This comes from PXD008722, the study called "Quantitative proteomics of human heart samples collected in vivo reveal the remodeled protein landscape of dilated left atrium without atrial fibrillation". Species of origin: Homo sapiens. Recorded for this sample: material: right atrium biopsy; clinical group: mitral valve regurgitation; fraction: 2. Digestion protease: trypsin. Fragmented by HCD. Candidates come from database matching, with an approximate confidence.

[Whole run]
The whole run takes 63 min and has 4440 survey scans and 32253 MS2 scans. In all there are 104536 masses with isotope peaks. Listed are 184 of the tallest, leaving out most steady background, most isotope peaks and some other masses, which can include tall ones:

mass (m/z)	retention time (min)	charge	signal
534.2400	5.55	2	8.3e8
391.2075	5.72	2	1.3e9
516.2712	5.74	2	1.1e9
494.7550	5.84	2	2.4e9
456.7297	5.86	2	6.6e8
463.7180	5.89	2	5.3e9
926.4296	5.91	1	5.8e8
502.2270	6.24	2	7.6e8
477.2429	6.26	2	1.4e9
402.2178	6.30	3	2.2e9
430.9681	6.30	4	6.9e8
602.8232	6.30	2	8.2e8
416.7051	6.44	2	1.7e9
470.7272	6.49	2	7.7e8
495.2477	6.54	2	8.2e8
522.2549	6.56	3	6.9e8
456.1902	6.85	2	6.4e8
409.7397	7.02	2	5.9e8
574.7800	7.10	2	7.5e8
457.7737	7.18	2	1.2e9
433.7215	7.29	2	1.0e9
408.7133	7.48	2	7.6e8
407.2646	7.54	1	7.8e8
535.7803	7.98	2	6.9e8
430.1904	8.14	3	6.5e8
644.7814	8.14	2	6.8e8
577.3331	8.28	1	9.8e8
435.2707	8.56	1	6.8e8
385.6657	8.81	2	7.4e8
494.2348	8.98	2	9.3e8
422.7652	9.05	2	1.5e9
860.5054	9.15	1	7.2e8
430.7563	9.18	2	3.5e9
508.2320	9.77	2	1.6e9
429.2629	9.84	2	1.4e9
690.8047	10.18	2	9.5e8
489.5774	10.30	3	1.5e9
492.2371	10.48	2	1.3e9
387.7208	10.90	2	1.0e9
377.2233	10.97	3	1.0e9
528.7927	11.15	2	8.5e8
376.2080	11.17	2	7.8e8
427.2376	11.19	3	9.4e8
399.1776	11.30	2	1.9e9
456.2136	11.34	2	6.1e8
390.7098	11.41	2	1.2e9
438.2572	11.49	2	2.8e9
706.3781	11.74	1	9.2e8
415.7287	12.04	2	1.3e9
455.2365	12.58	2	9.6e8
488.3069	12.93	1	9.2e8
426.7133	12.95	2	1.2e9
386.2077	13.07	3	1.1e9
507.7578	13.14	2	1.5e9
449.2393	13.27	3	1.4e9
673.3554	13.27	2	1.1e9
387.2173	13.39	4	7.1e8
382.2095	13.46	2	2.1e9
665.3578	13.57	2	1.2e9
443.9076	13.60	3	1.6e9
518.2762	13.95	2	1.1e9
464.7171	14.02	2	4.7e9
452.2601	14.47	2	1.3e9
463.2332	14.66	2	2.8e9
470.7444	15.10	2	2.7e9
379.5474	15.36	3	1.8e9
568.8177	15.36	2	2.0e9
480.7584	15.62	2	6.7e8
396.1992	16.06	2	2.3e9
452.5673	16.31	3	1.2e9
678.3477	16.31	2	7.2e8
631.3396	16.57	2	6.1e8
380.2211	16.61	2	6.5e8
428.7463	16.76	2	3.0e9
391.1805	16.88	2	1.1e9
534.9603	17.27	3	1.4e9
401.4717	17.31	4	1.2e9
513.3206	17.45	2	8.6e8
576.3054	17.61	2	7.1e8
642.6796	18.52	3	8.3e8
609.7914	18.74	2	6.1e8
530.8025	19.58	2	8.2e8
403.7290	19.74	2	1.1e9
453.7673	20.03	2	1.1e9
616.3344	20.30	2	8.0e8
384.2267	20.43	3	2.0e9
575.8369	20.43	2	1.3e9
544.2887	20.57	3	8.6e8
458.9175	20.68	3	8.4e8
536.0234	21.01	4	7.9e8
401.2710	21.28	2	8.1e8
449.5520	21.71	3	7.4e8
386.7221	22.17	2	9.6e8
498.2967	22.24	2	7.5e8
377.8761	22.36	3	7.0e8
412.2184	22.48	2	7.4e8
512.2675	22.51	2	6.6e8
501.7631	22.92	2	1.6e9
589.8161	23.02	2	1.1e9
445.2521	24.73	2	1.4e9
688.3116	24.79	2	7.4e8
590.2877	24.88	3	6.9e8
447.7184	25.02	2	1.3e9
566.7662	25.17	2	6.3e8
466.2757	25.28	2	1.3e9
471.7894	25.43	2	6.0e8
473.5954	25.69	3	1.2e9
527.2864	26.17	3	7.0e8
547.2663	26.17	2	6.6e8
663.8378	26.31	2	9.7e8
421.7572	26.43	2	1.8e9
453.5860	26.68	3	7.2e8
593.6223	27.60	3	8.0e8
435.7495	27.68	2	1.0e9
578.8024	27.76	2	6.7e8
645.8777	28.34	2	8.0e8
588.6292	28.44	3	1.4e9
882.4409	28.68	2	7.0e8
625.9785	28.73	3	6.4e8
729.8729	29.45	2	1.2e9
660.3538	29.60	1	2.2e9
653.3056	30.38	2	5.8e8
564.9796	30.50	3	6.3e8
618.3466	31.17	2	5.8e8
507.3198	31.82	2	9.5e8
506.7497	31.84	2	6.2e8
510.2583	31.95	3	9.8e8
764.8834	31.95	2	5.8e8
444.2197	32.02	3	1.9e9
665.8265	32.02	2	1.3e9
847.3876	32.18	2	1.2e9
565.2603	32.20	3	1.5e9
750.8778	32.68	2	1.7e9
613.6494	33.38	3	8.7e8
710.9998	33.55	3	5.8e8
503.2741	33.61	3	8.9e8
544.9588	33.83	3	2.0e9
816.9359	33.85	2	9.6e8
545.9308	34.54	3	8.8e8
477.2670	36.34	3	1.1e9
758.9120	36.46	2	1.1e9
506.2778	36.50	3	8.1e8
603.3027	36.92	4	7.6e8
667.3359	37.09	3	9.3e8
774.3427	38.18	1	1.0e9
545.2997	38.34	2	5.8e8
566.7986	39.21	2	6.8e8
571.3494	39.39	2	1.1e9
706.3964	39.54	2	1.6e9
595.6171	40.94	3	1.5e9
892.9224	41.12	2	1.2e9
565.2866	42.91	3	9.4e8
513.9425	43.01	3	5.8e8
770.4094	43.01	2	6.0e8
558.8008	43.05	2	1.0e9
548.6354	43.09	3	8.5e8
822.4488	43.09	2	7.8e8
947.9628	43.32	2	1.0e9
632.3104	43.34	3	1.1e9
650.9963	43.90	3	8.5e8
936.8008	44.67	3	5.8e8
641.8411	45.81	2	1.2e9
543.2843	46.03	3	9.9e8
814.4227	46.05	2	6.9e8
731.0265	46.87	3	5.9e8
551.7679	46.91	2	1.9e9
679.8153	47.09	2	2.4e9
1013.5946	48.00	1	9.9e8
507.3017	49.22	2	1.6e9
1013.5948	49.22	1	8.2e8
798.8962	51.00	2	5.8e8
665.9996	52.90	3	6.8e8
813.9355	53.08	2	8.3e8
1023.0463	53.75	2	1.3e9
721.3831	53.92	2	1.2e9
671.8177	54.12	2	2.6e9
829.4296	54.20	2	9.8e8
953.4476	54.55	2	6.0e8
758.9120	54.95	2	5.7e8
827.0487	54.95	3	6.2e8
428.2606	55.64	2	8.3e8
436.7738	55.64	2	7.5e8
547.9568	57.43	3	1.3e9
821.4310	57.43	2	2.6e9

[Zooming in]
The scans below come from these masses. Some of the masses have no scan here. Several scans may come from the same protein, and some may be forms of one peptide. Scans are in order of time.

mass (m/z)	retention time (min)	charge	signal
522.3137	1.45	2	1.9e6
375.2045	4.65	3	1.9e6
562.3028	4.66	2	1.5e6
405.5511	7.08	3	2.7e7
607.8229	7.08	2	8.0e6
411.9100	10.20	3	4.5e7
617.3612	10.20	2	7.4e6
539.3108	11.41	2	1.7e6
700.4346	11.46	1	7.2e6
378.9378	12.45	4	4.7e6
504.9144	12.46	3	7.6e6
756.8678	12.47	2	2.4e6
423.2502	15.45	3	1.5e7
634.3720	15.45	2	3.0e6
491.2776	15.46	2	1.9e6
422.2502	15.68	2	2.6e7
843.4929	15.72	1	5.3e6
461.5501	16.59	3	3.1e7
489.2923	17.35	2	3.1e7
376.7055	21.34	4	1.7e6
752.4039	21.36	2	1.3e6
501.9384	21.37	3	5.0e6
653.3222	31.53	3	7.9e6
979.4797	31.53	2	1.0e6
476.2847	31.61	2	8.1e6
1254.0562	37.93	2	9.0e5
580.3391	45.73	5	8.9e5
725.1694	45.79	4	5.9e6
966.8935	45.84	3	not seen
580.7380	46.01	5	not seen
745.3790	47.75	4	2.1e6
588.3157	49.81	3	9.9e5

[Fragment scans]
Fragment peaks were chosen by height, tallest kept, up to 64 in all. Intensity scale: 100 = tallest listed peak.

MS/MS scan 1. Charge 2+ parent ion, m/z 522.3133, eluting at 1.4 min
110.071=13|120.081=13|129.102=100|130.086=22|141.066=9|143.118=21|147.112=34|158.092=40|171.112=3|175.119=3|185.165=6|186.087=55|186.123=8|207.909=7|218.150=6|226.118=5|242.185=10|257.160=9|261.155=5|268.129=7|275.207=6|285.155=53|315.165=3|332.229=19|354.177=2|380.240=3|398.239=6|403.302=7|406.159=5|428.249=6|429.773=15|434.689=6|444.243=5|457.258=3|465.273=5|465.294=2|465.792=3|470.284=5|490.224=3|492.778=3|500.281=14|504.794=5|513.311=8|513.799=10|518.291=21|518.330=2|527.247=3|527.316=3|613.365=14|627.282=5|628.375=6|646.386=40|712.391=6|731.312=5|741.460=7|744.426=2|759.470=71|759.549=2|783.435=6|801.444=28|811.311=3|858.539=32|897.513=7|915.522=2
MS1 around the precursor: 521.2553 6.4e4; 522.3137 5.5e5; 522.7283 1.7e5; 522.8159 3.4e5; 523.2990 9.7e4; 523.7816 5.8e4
Marked peaks: {"y1": 147.112, "y2": 275.207, "y3": 332.229, "y5": 518.291, "y6": 646.386, "y7": 759.470, "y7 2+": 380.240, "y8": 858.539, "y8 2+": 429.773, "y9 2+": 465.294, "b2": 186.087, "b3": 285.155, "b4": 398.239, "b7": 712.391, "b9": 897.513, "y1-H2O": 129.102, "y1-NH3": 130.086, "y5-H2O": 500.281, "y6-H2O": 628.375, "y7-H2O": 741.460, "b3-NH3": 268.129, "a2": 158.092, "a3": 257.160, "precursor-H2O 2+": 513.311, "precursor-NH3 2+": 513.799, "int(AV-CO)": 143.118, "int(AV)": 171.112, "int(GK)": 186.123, "int(IK)": 242.185, "int(KAD)": 315.165, "int(IKAD)": 428.249, "y9 2+ M+1": 465.792}
Putative peptide: NAVIKADGKK
Confidence: 99%
Also possible: n/a

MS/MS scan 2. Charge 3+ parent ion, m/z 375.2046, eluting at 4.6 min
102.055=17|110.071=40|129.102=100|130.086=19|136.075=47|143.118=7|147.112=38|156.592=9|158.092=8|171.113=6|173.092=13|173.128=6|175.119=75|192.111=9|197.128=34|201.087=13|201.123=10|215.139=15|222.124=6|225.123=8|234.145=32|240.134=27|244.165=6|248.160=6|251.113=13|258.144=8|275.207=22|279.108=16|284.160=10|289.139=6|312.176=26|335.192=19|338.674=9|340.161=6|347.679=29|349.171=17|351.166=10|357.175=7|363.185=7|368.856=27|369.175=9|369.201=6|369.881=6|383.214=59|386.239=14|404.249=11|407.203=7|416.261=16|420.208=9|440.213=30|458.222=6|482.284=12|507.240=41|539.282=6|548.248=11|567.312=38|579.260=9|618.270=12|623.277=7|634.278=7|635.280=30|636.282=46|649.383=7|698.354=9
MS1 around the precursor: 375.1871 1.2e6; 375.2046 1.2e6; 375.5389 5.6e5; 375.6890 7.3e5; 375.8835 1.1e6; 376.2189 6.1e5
Marked peaks: {"y1": 147.112, "y2": 275.207, "y3": 404.249, "y4": 567.312, "y4 2+": 284.160, "b2": 258.144, "b4": 458.222, "y1-H2O": 129.102, "y1-NH3": 130.086, "y3-H2O": 386.239, "b2-H2O": 240.134, "b3-H2O": 369.175, "b4-H2O": 440.213, "b5-H2O": 539.282, "a1": 102.055, "precursor-H2O 3+": 369.201, "immonium Y": 136.075}
Putative peptide: EKEAVYEKK
Confidence: 99%
Also possible: n/a

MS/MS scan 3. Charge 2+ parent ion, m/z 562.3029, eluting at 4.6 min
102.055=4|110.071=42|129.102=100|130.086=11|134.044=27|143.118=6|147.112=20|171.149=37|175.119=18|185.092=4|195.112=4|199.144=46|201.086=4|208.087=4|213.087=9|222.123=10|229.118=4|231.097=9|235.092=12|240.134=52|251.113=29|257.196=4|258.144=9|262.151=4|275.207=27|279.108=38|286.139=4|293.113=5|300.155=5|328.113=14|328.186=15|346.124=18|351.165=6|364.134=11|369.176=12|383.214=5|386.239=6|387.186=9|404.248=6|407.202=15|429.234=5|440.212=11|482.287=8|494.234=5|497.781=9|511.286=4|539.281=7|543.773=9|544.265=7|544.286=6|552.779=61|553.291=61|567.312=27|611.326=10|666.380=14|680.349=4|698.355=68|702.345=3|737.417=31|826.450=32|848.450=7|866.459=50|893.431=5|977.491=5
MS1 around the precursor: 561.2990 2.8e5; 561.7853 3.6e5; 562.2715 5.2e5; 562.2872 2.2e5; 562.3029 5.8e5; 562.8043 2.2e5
The same neutral mass as scan 2, in a different charge state and at about the same time. Shared peaks include scan 2's b2, y1, y2, y3 and y4.
Marked peaks: {"y1": 147.112, "y2": 275.207, "y3": 404.248, "y4": 567.312, "y5": 666.380, "y6": 737.417, "y7": 866.459, "y8 2+": 497.781, "b2": 258.144, "b3": 387.186, "b8": 977.491, "y1-H2O": 129.102, "y1-NH3": 130.086, "y2-H2O": 257.196, "y3-H2O": 386.239, "y7-H2O": 848.450, "b2-H2O": 240.134, "b3-H2O": 369.176, "b4-H2O": 440.212, "b5-H2O": 539.281, "b6-H2O": 702.345, "a1": 102.055, "precursor-H2O 2+": 553.291, "int(EAV)": 300.155}
Putative peptide: EKEAVYEKK
Confidence: 99%
Also possible: n/a

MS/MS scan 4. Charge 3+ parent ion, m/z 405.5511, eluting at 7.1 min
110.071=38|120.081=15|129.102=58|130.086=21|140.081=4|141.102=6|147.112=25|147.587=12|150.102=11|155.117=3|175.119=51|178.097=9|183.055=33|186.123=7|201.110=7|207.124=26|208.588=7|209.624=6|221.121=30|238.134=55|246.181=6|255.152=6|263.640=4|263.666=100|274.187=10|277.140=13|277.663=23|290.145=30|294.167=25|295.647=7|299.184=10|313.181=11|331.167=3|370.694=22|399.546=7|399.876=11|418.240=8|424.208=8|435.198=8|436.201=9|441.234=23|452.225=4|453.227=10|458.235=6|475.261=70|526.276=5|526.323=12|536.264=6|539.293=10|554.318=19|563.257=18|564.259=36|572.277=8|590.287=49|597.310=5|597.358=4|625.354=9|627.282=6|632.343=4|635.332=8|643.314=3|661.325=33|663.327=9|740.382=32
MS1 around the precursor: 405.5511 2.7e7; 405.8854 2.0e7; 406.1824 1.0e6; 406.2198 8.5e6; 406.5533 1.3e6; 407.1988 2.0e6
Marked peaks: {"y1": 175.119, "y2": 290.145, "y3": 418.240, "y3 2+": 209.624, "y4": 475.261, "y4 2+": 238.134, "y5": 590.287, "y5 2+": 295.647, "y6": 661.325, "y6 2+": 331.167, "y9 2+": 539.293, "b2": 294.167, "b2 2+": 147.587, "b3": 441.234, "b3 2+": 221.121, "b4": 554.318, "b4 2+": 277.663, "b5": 625.354, "b5 2+": 313.181, "b6": 740.382, "b6 2+": 370.694, "y3-NH3 2+": 201.110, "y4-NH3": 458.235, "y5-H2O": 572.277, "y6-H2O": 643.314, "b2-NH3": 277.140, "b3-NH3": 424.208, "a4": 526.323, "a5": 597.358, "precursor-H2O 3+": 399.546, "precursor-NH3 3+": 399.876, "int(GK)": 186.123, "immonium H": 110.071, "immonium F": 120.081}
Putative peptide: HRFIADGKDR
Confidence: 99%
Also possible: n/a

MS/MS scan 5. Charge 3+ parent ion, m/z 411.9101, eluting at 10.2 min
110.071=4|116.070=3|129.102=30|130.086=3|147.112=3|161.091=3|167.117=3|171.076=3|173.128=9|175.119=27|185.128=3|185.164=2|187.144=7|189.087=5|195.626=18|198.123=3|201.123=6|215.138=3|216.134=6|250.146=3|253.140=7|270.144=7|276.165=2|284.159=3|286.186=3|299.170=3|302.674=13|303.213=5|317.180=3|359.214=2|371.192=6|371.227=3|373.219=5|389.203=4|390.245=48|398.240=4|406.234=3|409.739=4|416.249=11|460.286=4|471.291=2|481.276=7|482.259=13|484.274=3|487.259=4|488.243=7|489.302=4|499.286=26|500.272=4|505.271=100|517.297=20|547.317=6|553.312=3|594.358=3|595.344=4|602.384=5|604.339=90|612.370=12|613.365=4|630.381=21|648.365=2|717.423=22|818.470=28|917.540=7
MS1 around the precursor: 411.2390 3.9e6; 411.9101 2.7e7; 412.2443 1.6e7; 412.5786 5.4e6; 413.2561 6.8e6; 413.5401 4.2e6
Marked peaks: {"y1": 175.119, "y2": 303.213, "y3": 390.245, "y3 2+": 195.626, "y4": 505.271, "y4 2+": 253.140, "y5": 604.339, "y5 2+": 302.674, "y6": 717.423, "y6 2+": 359.214, "y7": 818.470, "y7 2+": 409.739, "y8": 917.540, "y10 2+": 553.312, "b2": 216.134, "b3": 317.180, "b4": 416.249, "b5": 517.297, "b6": 630.381, "y2-NH3": 286.186, "y3-NH3": 373.219, "y4-H2O": 487.259, "y4-NH3": 488.243, "b2-H2O": 198.123, "b3-H2O": 299.170, "b4-H2O": 398.240, "b5-H2O": 499.286, "b5-NH3": 500.272, "b5-H2O 2+": 250.146, "b6-H2O": 612.370, "a5": 489.302, "a6": 602.384, "precursor-NH3 3+": 406.234, "int(ST-CO)": 161.091, "int(ST-H2O)": 171.076, "int(TV-CO)": 173.128, "int(TI-CO)": 187.144, "int(ST)": 189.087, "int(TV)": 201.123, "int(TI)": 215.138, "int(STVT)": 389.203}
Putative peptide: KSTVTIVDSKR
Confidence: 99%
Also possible: n/a

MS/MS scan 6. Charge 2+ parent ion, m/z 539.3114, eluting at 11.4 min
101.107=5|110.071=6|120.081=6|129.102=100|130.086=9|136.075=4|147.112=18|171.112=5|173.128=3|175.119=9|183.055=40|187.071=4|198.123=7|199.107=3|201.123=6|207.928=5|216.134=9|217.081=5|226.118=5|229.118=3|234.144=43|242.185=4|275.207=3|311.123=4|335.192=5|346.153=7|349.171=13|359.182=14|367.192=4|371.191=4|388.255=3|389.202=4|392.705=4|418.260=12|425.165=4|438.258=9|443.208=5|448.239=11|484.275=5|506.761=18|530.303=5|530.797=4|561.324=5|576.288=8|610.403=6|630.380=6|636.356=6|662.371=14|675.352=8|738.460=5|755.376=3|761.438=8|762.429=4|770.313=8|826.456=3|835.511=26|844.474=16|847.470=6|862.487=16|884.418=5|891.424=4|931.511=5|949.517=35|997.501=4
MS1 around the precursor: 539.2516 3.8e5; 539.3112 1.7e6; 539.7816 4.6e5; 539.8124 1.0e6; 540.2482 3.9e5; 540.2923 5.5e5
Relative to scan 5, this peptide measures about 156.10 Da lighter. Shared peaks include scan 5's b2 and b6. Moved by the same mass: that scan's y2 to 147.112 (y1 here), y3 to 234.144 (y2 here), y4 to 349.171 (y3 here), y5 to 448.239 (y4 here), y6 to 561.324 (y5 here).
Marked peaks: {"y1": 147.112, "y2": 234.144, "y3": 349.171, "y4": 448.239, "y5": 561.324, "y6": 662.371, "y7": 761.438, "y8": 862.487, "y9": 949.517, "b2": 216.134, "b6": 630.380, "b8": 844.474, "b9": 931.511, "y1-H2O": 129.102, "y1-NH3": 130.086, "b2-H2O": 198.123, "b2-NH3": 199.107, "a1": 101.107, "precursor-H2O 2+": 530.303, "precursor-NH3 2+": 530.797, "int(STVT)": 389.202}
Putative peptide: KSTVTIVDSK
Confidence: 99%
Also possible: n/a

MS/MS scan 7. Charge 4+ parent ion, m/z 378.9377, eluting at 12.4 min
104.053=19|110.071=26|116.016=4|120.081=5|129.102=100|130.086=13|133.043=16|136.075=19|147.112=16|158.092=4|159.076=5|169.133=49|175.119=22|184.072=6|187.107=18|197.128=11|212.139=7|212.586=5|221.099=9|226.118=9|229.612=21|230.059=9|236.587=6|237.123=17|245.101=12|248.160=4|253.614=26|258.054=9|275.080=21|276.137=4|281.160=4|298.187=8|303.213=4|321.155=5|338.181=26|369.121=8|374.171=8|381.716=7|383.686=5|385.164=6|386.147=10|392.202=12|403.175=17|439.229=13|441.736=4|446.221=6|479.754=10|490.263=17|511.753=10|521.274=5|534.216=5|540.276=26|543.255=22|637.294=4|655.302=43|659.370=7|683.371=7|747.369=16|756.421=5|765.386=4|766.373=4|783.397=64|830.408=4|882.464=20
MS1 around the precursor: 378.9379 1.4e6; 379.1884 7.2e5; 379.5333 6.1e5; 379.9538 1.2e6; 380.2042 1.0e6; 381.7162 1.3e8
Marked peaks: {"y1": 175.119, "y2": 338.181, "y3": 439.229, "y4": 540.276, "y5": 655.302, "y6": 783.397, "y6 2+": 392.202, "y7": 882.464, "y7 2+": 441.736, "y8 2+": 490.263, "b2": 275.080, "b3": 403.175, "b4": 534.216, "y1-NH3": 158.092, "y2-NH3": 321.155, "y5-H2O": 637.294, "y6-H2O": 765.386, "y6-NH3": 766.373, "y6-NH3 2+": 383.686, "b2-NH3": 258.054, "b3-H2O": 385.164, "b3-NH3": 386.147, "a1": 133.043, "int(PV-CO)": 169.133, "int(PV)": 197.128, "int(KDTT)": 446.221, "immonium M": 104.053, "immonium Y": 136.075}
Putative peptide: C(cam)NKMPVKDTTYR
Confidence: 99%
Also possible: n/a

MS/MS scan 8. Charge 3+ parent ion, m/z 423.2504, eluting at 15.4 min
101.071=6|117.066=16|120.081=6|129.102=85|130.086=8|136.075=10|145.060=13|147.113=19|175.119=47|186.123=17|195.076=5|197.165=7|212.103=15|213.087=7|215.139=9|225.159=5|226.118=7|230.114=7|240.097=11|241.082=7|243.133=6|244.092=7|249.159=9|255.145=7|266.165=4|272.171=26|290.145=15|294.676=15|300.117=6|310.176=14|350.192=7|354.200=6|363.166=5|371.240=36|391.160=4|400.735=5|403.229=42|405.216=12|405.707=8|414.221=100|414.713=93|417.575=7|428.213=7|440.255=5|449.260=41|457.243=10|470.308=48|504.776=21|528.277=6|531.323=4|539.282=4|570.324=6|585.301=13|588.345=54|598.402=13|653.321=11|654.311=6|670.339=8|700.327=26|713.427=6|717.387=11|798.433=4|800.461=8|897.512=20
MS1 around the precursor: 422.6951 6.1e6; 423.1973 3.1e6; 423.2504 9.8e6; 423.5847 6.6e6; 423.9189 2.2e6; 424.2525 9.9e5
Marked peaks: {"y1": 175.119, "y2": 272.171, "y3": 371.240, "y3 2+": 186.123, "y4": 470.308, "y5": 598.402, "y6": 713.427, "y7": 800.461, "y7 2+": 400.735, "y10 2+": 570.324, "b6": 670.339, "b7": 798.433, "y2-NH3": 255.145, "y9-H2O 2+": 504.776, "b2-NH3": 225.159, "b3-NH3": 354.200, "precursor-NH3 3+": 417.575, "int(PSD)": 300.117, "int(PSDK)": 428.213}
Putative peptide: KLEPSDKVVPR
Confidence: 99%
Also possible: n/a

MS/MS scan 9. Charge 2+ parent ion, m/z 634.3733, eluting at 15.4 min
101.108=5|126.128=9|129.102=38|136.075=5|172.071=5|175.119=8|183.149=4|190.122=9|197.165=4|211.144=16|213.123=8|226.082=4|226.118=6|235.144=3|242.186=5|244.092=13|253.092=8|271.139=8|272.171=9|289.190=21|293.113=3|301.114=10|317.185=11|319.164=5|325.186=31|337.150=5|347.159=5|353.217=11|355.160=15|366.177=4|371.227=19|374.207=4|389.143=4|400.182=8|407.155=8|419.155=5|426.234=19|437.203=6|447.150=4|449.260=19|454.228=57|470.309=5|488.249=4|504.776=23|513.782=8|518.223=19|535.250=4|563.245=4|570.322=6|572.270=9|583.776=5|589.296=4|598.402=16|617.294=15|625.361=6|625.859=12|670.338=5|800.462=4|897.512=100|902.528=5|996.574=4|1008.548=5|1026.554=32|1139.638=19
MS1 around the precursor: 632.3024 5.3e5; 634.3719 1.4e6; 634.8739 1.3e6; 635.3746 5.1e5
The same neutral mass as scan 8, in a different charge state and at about the same time. The peaks in common include scan 8's b6, y1, y2, y4, y5, y7 and y10 2+.
Marked peaks: {"y1": 175.119, "y2": 272.171, "y4": 470.309, "y5": 598.402, "y7": 800.462, "y9": 1026.554, "y9 2+": 513.782, "y10": 1139.638, "y10 2+": 570.322, "b2": 242.186, "b3": 371.227, "b6": 670.338, "b8 2+": 449.260, "b9": 996.574, "y9-H2O": 1008.548, "y9-H2O 2+": 504.776, "b3-H2O": 353.217, "a1": 101.108, "precursor-H2O 2+": 625.361, "precursor-NH3 2+": 625.859}
Putative peptide: KLEPSDKVVPR
Confidence: 99%
Also possible: n/a

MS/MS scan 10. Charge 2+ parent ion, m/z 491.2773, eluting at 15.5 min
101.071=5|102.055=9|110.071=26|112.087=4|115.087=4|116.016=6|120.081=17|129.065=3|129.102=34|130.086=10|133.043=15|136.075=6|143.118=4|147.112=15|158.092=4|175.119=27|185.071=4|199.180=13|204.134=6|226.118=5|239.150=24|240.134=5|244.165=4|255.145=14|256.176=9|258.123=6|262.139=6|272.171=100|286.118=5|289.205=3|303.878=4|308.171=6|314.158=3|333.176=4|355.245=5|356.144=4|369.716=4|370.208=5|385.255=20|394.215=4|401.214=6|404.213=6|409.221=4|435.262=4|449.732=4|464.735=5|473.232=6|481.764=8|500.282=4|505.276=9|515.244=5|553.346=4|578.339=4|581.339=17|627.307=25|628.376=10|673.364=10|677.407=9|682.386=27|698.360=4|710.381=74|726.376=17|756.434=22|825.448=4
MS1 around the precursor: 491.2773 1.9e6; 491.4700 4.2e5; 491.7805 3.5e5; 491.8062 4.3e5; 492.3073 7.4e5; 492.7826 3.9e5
Marked peaks: {"y1": 175.119, "y2": 272.171, "y3": 401.214, "y5": 627.307, "y5 2+": 314.158, "y6": 726.376, "b2": 256.176, "b3": 355.245, "b5": 581.339, "b6": 710.381, "y1-NH3": 158.092, "y2-NH3": 255.145, "b2-NH3": 239.150, "a5": 553.346, "a6": 682.386, "int(PEE)": 356.144, "immonium E": 102.055, "immonium R-NH3": 112.087}
Putative peptide: VRVPEEPR
Confidence: 99%
Also possible: n/a

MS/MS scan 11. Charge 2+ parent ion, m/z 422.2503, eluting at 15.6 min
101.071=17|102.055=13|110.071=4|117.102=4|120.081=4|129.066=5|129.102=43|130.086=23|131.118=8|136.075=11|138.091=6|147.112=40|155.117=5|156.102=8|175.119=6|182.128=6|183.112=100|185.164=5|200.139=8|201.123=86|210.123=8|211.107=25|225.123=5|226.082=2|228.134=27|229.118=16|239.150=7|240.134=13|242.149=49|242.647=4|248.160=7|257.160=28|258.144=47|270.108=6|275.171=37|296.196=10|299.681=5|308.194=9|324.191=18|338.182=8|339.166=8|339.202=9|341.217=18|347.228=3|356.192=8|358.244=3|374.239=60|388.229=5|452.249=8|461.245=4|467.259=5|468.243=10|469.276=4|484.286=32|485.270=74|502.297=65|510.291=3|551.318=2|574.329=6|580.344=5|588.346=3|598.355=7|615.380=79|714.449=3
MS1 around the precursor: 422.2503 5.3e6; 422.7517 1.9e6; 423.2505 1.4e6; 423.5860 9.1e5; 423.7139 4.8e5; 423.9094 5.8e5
Marked peaks: {"y1": 147.112, "y2": 275.171, "y3": 374.239, "y4": 502.297, "y5": 615.380, "y5 2+": 308.194, "y6": 714.449, "b2": 229.118, "y1-H2O": 129.102, "y1-NH3": 130.086, "y2-H2O": 257.160, "y2-NH3": 258.144, "y4-H2O": 484.286, "y4-NH3": 485.270, "y5-NH3": 598.355, "y5-NH3 2+": 299.681, "b2-H2O": 211.107, "b3-H2O": 324.191, "b4-H2O": 452.249, "b5-H2O": 551.318, "a1": 102.055, "a2": 201.123, "int(QV-CO)": 200.139, "int(QV)": 228.134, "int(IQ)": 242.149, "int(VIQ)": 341.217, "int(QVQ)": 356.192, "int(IQVQ)": 469.276, "immonium Q": 101.071}
Putative peptide: EVIQVQK
Confidence: 99%
Also possible: n/a

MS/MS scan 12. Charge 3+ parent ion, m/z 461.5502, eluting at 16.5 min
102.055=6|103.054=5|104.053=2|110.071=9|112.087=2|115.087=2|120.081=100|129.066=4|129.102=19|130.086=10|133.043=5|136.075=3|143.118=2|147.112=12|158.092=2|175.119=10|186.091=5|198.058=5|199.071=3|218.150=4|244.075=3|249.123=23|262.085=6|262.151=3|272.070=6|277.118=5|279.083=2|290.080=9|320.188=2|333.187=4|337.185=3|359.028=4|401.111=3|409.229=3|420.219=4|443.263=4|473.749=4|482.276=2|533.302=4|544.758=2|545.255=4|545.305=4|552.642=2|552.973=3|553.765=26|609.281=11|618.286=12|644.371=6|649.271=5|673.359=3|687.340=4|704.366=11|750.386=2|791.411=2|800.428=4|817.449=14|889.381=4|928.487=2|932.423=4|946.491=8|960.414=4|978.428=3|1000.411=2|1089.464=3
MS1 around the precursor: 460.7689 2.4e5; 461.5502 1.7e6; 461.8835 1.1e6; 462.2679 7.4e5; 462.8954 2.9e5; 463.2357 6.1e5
Marked peaks: {"y1": 147.112, "y2": 218.150, "y6": 704.366, "y7": 817.449, "y7 2+": 409.229, "y8": 946.491, "y8 2+": 473.749, "y9 2+": 553.765, "y10 2+": 618.286, "b2": 277.118, "y1-H2O": 129.102, "y1-NH3": 130.086, "y6-NH3": 687.340, "y7-NH3": 800.428, "y8-H2O": 928.487, "y9-H2O 2+": 544.758, "y9-NH3 2+": 545.255, "y10-H2O 2+": 609.281, "a2": 249.123, "int(EC(cam)-CO)": 262.085, "int(EC(cam)-H2O)": 272.070, "int(EC(cam))": 290.080, "immonium E": 102.055, "immonium R-NH3": 112.087, "immonium F": 120.081, "immonium C(cam)": 133.043}
Putative peptide: FEC(cam)ELSRENAK
Confidence: 99%
Also possible: n/a

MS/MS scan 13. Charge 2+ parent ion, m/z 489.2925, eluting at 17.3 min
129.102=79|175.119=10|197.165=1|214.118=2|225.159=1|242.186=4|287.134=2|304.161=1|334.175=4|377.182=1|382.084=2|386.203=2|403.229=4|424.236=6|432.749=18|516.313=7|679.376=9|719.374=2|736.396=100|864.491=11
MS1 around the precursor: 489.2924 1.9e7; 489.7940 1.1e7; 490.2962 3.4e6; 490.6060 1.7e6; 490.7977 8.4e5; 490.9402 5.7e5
Marked peaks: {"y1": 175.119, "y2": 304.161, "y3": 403.229, "y4": 516.313, "y5": 679.376, "y6": 736.396, "y7": 864.491, "y7 2+": 432.749, "b2": 242.186, "y2-NH3": 287.134, "y3-NH3": 386.203, "y6-NH3": 719.374, "y7-NH3 2+": 424.236, "b2-NH3": 225.159, "int(GYI)": 334.175}
Putative peptide: IKGYIVER
Confidence: 99%
Also possible: n/a

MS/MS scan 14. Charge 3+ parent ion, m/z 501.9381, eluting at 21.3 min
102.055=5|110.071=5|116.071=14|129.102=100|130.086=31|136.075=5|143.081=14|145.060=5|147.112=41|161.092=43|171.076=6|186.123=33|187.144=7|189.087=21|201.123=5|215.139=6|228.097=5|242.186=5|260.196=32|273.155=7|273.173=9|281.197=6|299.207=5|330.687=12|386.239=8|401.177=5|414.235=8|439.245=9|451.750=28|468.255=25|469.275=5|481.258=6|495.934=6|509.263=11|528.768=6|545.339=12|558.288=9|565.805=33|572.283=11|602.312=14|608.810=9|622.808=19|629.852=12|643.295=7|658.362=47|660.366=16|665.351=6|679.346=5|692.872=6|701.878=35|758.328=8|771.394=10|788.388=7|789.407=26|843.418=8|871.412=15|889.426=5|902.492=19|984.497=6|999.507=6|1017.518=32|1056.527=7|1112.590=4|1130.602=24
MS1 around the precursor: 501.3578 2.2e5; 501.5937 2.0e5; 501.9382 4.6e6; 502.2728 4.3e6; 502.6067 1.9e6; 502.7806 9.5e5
Marked peaks: {"y1": 147.112, "y2": 260.196, "y4": 545.339, "y4 2+": 273.173, "y5": 660.366, "y5 2+": 330.687, "y6": 789.407, "y7": 902.492, "y7 2+": 451.750, "y8": 1017.518, "y8 2+": 509.263, "y9": 1130.602, "y9 2+": 565.805, "y10 2+": 629.852, "y11 2+": 658.362, "y11 3+": 439.245, "y12 2+": 701.878, "y12 3+": 468.255, "b2": 189.087, "b6": 602.312, "b10 2+": 558.288, "b11 2+": 622.808, "b12 2+": 679.346, "y1-H2O": 129.102, "y1-NH3": 130.086, "y2-H2O": 242.186, "y6-H2O": 771.394, "y8-H2O": 999.507, "y9-H2O": 1112.590, "y12-H2O 2+": 692.872, "b2-H2O": 171.076, "b3-H2O": 228.097, "b5-H2O": 469.275, "a2": 161.092, "precursor-H2O 3+": 495.934, "int(SG)": 145.060, "int(GK)": 186.123, "int(SGK)": 273.155, "int(GKL)": 299.207, "int(SGKL)": 386.239, "int(EDR)": 401.177, "int(GKLD)": 414.235, "immonium E": 102.055}
Putative peptide: TSGKLDIEDREIK
Confidence: 99%
Also possible: n/a

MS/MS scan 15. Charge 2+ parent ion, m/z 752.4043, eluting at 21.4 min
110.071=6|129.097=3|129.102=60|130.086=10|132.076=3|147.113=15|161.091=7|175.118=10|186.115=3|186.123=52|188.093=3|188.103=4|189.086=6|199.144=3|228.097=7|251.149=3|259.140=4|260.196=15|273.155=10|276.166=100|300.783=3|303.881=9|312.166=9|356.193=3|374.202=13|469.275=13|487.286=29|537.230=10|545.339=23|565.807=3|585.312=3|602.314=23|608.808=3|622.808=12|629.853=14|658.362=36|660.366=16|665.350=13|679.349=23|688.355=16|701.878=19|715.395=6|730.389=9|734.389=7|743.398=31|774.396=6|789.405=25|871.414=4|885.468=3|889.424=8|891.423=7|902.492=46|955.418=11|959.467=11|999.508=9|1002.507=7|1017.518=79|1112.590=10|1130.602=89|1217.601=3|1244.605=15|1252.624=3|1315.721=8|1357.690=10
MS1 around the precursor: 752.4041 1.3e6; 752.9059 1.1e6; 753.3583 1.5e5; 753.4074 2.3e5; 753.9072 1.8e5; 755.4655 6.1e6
The same neutral mass as scan 14, in a different charge state and at about the same time. Shared peaks include that scan's y6, y7, y8, y9, y9 2+, y10 2+, y11 2+ and y12 2+.
Marked peaks: {"y1": 147.113, "y2": 260.196, "y4": 545.339, "y5": 660.366, "y6": 789.405, "y7": 902.492, "y8": 1017.518, "y9": 1130.602, "y9 2+": 565.807, "y10 2+": 629.853, "y11": 1315.721, "y11 2+": 658.362, "y12 2+": 701.878, "b2": 189.086, "b4": 374.202, "b5": 487.286, "b6": 602.314, "b7": 715.395, "b9": 959.467, "b11": 1244.605, "b11 2+": 622.808, "b12": 1357.690, "b12 2+": 679.349, "y1-H2O": 129.102, "y1-NH3": 130.086, "y7-NH3": 885.468, "y8-H2O": 999.508, "y9-H2O": 1112.590, "b3-H2O": 228.097, "b4-H2O": 356.193, "b5-H2O": 469.275, "a2": 161.091, "precursor-H2O 2+": 743.398, "int(GK)": 186.123, "int(SGK)": 273.155}
Putative peptide: TSGKLDIEDREIK
Confidence: 99%
Also possible: n/a

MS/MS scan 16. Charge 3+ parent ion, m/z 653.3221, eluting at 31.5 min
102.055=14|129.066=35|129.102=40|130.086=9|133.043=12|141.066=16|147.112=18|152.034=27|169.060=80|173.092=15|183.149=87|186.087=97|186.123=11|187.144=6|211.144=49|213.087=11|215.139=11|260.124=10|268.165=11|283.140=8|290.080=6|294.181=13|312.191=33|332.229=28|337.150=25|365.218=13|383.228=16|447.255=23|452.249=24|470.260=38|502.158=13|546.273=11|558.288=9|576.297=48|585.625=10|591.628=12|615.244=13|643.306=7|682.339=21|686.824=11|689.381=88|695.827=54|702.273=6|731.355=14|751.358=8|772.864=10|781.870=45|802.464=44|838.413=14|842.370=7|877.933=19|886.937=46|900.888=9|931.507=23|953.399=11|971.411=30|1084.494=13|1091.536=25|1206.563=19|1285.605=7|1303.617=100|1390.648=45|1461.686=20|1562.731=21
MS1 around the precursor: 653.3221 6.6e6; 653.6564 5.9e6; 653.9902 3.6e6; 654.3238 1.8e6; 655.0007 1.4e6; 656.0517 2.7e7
Marked peaks: {"y1": 147.112, "y3": 332.229, "y4": 447.255, "y5": 576.297, "y6": 689.381, "y7": 802.464, "y8": 931.507, "y9": 1091.536, "y9 2+": 546.273, "y10": 1206.563, "y11": 1303.617, "y12": 1390.648, "y12 2+": 695.827, "y13": 1461.686, "y14": 1562.731, "y14 2+": 781.870, "y15 2+": 838.413, "y16 2+": 886.937, "y16 3+": 591.628, "b2": 186.087, "b3": 283.140, "y1-H2O": 129.102, "y1-NH3": 130.086, "y5-H2O": 558.288, "y11-H2O": 1285.605, "y11-H2O 2+": 643.306, "y12-H2O 2+": 686.824, "y14-H2O 2+": 772.864, "y16-H2O 2+": 877.933, "b2-NH3": 169.060, "int(TA)": 173.092, "int(PL-CO)": 183.149, "int(GK)": 186.123, "int(LT-CO)": 187.144, "int(PL)": 211.144, "int(PD)": 213.087, "int(LT)": 215.139, "int(TAS)": 260.124, "int(C(cam)E)": 290.080, "int(PLT-H2O)": 294.181, "int(PLT)": 312.191, "int(PLTA)": 383.228, "int(PLTAS)": 470.260, "int(PDC(cam)E)": 502.158, "int(PDC(cam)EI)": 615.244, "immonium E": 102.055, "immonium C(cam)": 133.043}
Putative peptide: GQPLTASPDC(cam)EIIEDGKK
Confidence: 99%
Also possible: n/a

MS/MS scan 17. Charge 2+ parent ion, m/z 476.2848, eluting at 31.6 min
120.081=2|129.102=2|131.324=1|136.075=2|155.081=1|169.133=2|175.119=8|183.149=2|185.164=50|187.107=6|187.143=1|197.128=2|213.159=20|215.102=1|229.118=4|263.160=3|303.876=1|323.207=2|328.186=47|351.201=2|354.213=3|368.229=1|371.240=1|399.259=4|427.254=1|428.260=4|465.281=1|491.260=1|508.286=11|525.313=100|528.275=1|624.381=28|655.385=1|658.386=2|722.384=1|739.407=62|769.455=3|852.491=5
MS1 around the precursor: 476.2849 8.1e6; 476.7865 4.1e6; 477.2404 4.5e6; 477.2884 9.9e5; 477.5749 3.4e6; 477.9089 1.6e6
Marked peaks: {"y1": 175.119, "y3": 371.240, "y4": 428.260, "y5": 525.313, "y5 2+": 263.160, "y6": 624.381, "y7": 739.407, "y8": 852.491, "b2": 213.159, "b3": 328.186, "b4": 427.254, "y3-NH3": 354.213, "y5-NH3": 508.286, "y7-NH3": 722.384, "a2": 185.164, "a4": 399.259, "int(PG)": 155.081, "int(VP-CO)": 169.133, "int(DV-CO)": 187.107, "int(VP)": 197.128, "int(DV)": 215.102, "int(ID)": 229.118, "int(VPGP)": 351.201}
Putative peptide: VIDVPGPVR
Confidence: 99%
Also possible: n/a

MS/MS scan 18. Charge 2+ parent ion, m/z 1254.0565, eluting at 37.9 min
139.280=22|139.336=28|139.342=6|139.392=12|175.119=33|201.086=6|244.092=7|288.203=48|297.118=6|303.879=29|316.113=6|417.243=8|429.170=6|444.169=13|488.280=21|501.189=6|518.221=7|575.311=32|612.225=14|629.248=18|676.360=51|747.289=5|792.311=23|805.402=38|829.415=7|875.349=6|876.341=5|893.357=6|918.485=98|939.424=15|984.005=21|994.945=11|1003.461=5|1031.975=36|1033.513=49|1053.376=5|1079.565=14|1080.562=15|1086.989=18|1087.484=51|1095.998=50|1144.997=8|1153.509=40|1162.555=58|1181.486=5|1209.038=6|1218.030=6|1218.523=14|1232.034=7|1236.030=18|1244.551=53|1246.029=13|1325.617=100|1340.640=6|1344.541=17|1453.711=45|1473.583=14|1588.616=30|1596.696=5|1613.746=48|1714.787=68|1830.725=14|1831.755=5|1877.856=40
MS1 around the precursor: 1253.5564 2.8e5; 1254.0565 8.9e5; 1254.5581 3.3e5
Marked peaks: {"y1": 175.119, "y2": 288.203, "y3": 417.243, "y4": 488.280, "y5": 575.311, "y6": 676.360, "y7": 805.402, "y8": 918.485, "y9": 1033.513, "y10": 1162.555, "y11": 1325.617, "y12": 1453.711, "y13": 1613.746, "y14": 1714.787, "y15": 1877.856, "y15 2+": 939.424, "y16 2+": 1003.461, "y17 2+": 1031.975, "y18 2+": 1095.998, "y19 2+": 1153.509, "y20 2+": 1218.030, "b2": 201.086, "b3": 316.113, "b4": 444.169, "b5": 501.189, "b6": 629.248, "b7": 792.311, "b8": 893.357, "b10": 1181.486, "b11": 1344.541, "b12": 1473.583, "b13": 1588.616, "b15": 1830.725, "y13-NH3": 1596.696, "y16-NH3 2+": 994.945, "y18-H2O 2+": 1086.989, "y18-NH3 2+": 1087.484, "y19-NH3 2+": 1144.997, "y20-H2O 2+": 1209.038, "b6-NH3": 612.225, "b8-H2O": 875.349, "b8-NH3": 876.341, "precursor-H2O 2+": 1244.551, "int(DQ)": 244.092, "int(DQGQ)": 429.170, "y20 2+ M+1": 1218.523}
Putative peptide: AEDQGQYTC(cam)KYEDLETSAELR with an M+1 precursor
Confidence: 99%
Also possible: n/a

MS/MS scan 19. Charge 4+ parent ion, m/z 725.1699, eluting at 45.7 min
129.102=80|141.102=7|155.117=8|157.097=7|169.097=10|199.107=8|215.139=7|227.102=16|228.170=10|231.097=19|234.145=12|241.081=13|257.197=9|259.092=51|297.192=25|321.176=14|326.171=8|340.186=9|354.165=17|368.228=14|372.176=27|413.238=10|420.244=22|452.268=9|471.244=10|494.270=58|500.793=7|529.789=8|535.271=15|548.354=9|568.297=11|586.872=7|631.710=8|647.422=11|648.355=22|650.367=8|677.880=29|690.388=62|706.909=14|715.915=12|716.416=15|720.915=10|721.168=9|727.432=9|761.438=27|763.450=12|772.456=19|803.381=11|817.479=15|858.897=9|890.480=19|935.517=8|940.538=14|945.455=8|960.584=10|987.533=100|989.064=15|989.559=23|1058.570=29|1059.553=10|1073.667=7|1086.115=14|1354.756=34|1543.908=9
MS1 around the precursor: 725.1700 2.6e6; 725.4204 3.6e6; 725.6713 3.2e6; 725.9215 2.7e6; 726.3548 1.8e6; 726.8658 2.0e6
Marked peaks: {"y2": 234.145, "y3": 321.176, "y4": 420.244, "y5": 535.271, "y6": 648.355, "y7": 761.438, "y8": 890.480, "y9": 987.533, "y9 2+": 494.270, "y10": 1058.570, "y10 2+": 529.789, "y13": 1354.756, "y13 2+": 677.880, "y18 2+": 940.538, "y19 2+": 989.064, "y21 2+": 1086.115, "b2": 259.092, "b3": 372.176, "b4": 471.244, "b6": 727.432, "b13 2+": 715.915, "b14": 1543.908, "b14 2+": 772.456, "y1-H2O": 129.102, "b2-H2O": 241.081, "b3-H2O": 354.165, "b8-H2O 2+": 452.268, "b9-H2O 2+": 500.793, "b12-H2O 2+": 650.367, "b13-H2O 2+": 706.909, "b14-H2O 2+": 763.450, "a2": 231.097, "precursor-NH3 4+": 720.915, "int(PA-CO)": 141.102, "int(PA)": 169.097, "int(PT)": 199.107, "int(TL)": 215.139, "int(PE)": 227.102, "int(VK)": 228.170, "int(KK)": 257.197, "int(PAK)": 297.192, "int(PEI)": 340.186, "int(PAKA)": 368.228, "int(PTTL)": 413.238, "int(PEIID)": 568.297, "b13 2+ M+1": 716.416, "precursor-NH3 4+ M+1": 721.168, "y19 2+ M+1": 989.559}
Putative peptide: EEIVKKPPPPTTLIPAKAPEIIDVSSK
Confidence: 99%
Also possible: n/a

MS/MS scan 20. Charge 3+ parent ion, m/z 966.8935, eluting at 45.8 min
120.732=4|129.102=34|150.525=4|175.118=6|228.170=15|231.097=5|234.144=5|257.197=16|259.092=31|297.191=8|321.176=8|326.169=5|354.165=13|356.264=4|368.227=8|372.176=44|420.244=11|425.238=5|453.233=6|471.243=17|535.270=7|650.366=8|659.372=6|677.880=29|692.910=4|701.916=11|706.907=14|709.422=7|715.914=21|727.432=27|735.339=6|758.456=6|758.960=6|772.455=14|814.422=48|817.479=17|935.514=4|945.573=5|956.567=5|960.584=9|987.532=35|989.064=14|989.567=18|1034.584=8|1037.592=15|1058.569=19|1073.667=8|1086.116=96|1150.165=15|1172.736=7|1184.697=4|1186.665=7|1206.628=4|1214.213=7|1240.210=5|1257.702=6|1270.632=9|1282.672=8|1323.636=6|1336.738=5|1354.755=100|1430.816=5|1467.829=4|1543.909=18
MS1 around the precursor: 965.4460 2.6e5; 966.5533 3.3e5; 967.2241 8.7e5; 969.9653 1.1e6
Marked peaks: {"y2": 234.144, "y3": 321.176, "y4": 420.244, "y5": 535.270, "y9": 987.532, "y10": 1058.569, "y11": 1186.665, "y12": 1257.702, "y13": 1354.755, "y13 2+": 677.880, "y14": 1467.829, "y19 2+": 989.064, "y20 2+": 1037.592, "y21 2+": 1086.116, "y22 2+": 1150.165, "y23 2+": 1214.213, "b2": 259.092, "b3": 372.176, "b4": 471.243, "b6": 727.432, "b12 2+": 659.372, "b13": 1430.816, "b13 2+": 715.914, "b14": 1543.909, "b14 2+": 772.455, "y1-H2O": 129.102, "y13-H2O": 1336.738, "b3-H2O": 354.165, "b4-H2O": 453.233, "b6-H2O": 709.422, "b12-H2O 2+": 650.366, "b13-H2O 2+": 706.907, "a2": 231.097, "int(VK)": 228.170, "int(KK)": 257.197, "int(PAK)": 297.191, "int(VKK)": 356.264, "int(PAKA)": 368.227, "y19 2+ M+1": 989.567}
Putative peptide: EEIVKKPPPPTTLIPAKAPEIIDVSSK with an M+1 precursor
Confidence: 99%
Also possible: n/a

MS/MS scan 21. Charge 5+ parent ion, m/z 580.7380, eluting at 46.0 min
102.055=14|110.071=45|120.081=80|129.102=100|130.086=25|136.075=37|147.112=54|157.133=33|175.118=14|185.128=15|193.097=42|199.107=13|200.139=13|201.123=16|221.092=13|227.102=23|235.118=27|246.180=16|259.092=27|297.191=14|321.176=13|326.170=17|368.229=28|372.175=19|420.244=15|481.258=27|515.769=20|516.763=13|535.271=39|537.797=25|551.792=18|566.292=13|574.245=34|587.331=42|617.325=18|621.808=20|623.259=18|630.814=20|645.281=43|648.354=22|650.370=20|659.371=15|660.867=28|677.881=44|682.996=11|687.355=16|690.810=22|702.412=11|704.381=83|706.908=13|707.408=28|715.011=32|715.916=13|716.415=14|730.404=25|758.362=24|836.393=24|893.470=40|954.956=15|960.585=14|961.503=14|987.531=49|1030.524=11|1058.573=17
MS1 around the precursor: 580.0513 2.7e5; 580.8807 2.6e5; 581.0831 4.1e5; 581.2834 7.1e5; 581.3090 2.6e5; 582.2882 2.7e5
Marked peaks: {"y1": 147.112, "y3": 321.176, "y4": 420.244, "y5": 535.271, "y6": 648.354, "y9": 987.531, "y10": 1058.573, "y13 2+": 677.881, "b2": 259.092, "b3": 372.175, "b12 2+": 659.371, "b13 2+": 715.916, "y1-H2O": 129.102, "y1-NH3": 130.086, "b12-H2O 2+": 650.370, "b13-H2O 2+": 706.908, "b13-NH3 2+": 707.408, "a1": 102.055, "int(PAK)": 297.191, "int(PAKA)": 368.229, "b13 2+ M+1": 716.415}
Putative peptide: EEIVKKPPPPTTLIPAKAPEIIDVSSK with an M+2 precursor
Confidence: 90%
Also possible: n/a

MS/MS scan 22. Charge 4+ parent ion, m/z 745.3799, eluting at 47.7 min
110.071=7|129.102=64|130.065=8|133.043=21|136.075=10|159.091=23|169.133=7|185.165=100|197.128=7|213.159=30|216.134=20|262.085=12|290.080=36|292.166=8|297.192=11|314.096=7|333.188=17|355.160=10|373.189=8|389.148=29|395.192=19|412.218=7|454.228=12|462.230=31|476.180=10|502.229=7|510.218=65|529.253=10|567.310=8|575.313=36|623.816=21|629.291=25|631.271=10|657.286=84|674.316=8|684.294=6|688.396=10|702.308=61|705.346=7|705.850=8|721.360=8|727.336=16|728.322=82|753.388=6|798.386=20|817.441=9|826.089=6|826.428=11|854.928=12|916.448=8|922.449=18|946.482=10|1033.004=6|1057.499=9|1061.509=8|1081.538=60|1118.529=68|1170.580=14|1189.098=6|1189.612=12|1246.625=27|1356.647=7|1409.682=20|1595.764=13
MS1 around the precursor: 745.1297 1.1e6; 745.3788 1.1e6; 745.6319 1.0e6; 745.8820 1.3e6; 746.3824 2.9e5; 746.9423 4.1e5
Marked peaks: {"y3": 333.188, "y4": 462.230, "y5": 575.313, "y6": 688.396, "y7": 817.441, "y8": 946.482, "y9": 1061.509, "y10": 1118.529, "y11": 1246.625, "y11 2+": 623.816, "y12": 1409.682, "y12 2+": 705.346, "y13": 1595.764, "y13 2+": 798.386, "y14 2+": 854.928, "y18 2+": 1033.004, "y19 2+": 1081.538, "y19 3+": 721.360, "y21 2+": 1189.098, "y22 3+": 826.089, "y24 3+": 922.449, "b2": 213.159, "b3": 373.189, "b4": 502.229, "b11": 1170.580, "a2": 185.165, "int(SK)": 216.134, "int(C(cam)E-CO)": 262.085, "int(C(cam)E)": 290.080, "int(YK)": 292.166, "int(PGAE)": 355.160, "int(VC(cam)E)": 389.148, "int(PGAEV)": 454.228, "int(C(cam)EVS)": 476.180, "int(PGAEVI)": 567.310, "immonium C(cam)": 133.043, "immonium Y": 136.075, "immonium W": 159.091, "y12 2+ M+1": 705.850, "y22 3+ M+1": 826.428}
Putative peptide: LVC(cam)EVSKPGAEVIWYKGDEEIIETGR with an M+1 precursor
Confidence: 99%
Also possible: n/a

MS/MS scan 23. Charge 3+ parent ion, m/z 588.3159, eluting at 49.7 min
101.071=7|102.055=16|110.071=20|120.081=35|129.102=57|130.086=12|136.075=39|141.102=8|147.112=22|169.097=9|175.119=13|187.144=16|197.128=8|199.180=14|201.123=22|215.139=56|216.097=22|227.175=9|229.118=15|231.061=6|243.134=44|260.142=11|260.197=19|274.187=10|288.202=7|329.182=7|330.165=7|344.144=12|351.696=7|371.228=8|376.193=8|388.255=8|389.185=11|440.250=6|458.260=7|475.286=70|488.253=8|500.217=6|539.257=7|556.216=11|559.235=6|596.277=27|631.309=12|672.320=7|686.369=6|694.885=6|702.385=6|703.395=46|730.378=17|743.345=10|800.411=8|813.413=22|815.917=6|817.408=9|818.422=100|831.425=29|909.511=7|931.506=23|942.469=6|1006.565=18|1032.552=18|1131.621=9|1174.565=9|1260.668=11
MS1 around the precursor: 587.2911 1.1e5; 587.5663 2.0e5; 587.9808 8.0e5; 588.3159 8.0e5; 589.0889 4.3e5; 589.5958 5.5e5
Marked peaks: {"y1": 147.112, "y2": 260.197, "y3": 388.255, "y4": 475.286, "y6": 703.395, "y7": 818.422, "y8": 931.506, "y9": 1032.552, "y10": 1131.621, "y11": 1260.668, "y12 2+": 694.885, "b2": 243.134, "b5": 631.309, "b6": 730.378, "b7": 831.425, "b10": 1174.565, "y1-H2O": 129.102, "y1-NH3": 130.086, "y3-NH3": 371.228, "y4-NH3": 458.260, "y6-NH3": 686.369, "y7-H2O": 800.411, "y14-H2O 2+": 815.917, "b7-H2O": 813.413, "a2": 215.139, "a6": 702.385, "int(VT)": 201.123, "int(SQ)": 216.097, "int(EV)": 229.118, "int(DD)": 231.061, "int(MK)": 260.142, "int(ISQ)": 329.182, "int(EVT)": 330.165, "int(LDD)": 344.144, "int(EMK)": 389.185, "int(MKEV)": 488.253, "immonium Q": 101.071, "immonium E": 102.055}
Putative peptide: LEMKEVTLDDISQIK with an M+1 precursor
Confidence: 99%
Also possible: n/a

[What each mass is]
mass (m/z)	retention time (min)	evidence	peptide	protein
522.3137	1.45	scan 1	NAVIKADGKK	TTN
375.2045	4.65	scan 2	EKEAVYEKK	TTN
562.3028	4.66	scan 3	EKEAVYEKK	TTN
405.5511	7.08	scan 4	HRFIADGKDR	TTN
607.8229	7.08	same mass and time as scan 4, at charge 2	HRFIADGKDR	TTN
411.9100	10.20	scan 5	KSTVTIVDSKR	TTN
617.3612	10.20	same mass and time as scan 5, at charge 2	KSTVTIVDSKR	TTN
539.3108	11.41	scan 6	KSTVTIVDSK	TTN
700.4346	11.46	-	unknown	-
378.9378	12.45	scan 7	C(cam)NKMPVKDTTYR	TTN
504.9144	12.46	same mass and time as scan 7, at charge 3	C(cam)NKMPVKDTTYR	TTN
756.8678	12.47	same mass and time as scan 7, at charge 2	C(cam)NKMPVKDTTYR	TTN
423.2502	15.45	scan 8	KLEPSDKVVPR	TTN
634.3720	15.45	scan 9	KLEPSDKVVPR	TTN
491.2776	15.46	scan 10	VRVPEEPR	TTN
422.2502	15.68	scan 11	EVIQVQK	TTN
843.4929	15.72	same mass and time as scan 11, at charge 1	EVIQVQK	TTN
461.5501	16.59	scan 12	FEC(cam)ELSRENAK	TTN
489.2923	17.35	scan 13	IKGYIVER	TTN
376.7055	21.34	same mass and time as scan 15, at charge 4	TSGKLDIEDREIK	TTN
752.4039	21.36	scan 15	TSGKLDIEDREIK	TTN
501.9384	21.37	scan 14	TSGKLDIEDREIK	TTN
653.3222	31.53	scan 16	GQPLTASPDC(cam)EIIEDGKK	TTN
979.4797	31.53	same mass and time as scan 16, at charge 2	GQPLTASPDC(cam)EIIEDGKK	TTN
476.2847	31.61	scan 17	VIDVPGPVR	TTN
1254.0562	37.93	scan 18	AEDQGQYTC(cam)KYEDLETSAELR with an M+1 precursor	TTN
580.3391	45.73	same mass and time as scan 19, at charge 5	EEIVKKPPPPTTLIPAKAPEIIDVSSK	TTN
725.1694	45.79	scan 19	EEIVKKPPPPTTLIPAKAPEIIDVSSK	TTN
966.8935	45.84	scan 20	EEIVKKPPPPTTLIPAKAPEIIDVSSK with an M+1 precursor	TTN
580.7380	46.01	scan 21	EEIVKKPPPPTTLIPAKAPEIIDVSSK with an M+2 precursor	TTN
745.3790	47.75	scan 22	LVC(cam)EVSKPGAEVIWYKGDEEIIETGR with an M+1 precursor	TTN
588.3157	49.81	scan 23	LEMKEVTLDDISQIK with an M+1 precursor	TTN

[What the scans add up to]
- Scans 1, 2, 3, 4, 5, 6, 7, 8, 9, 10, 11, 12, 13, 14, 15, 16, 17, 18, 19, 20, 21, 22 and 23: 18 peptides of Titin (TTN, Q8WZ42). These scans cover residues 9735-9755, 9934-9960, 9978-9986, 10075-10081, 11409-11416, 12091-12100, 12557-12571, 12714-12731, 12989-12998, 13023-13035, 13161-13171, 13320-13330, 13409-13434, 14013-14021, 14546-14553, 14672-14682 and 14859-14870 of its 34350 residues.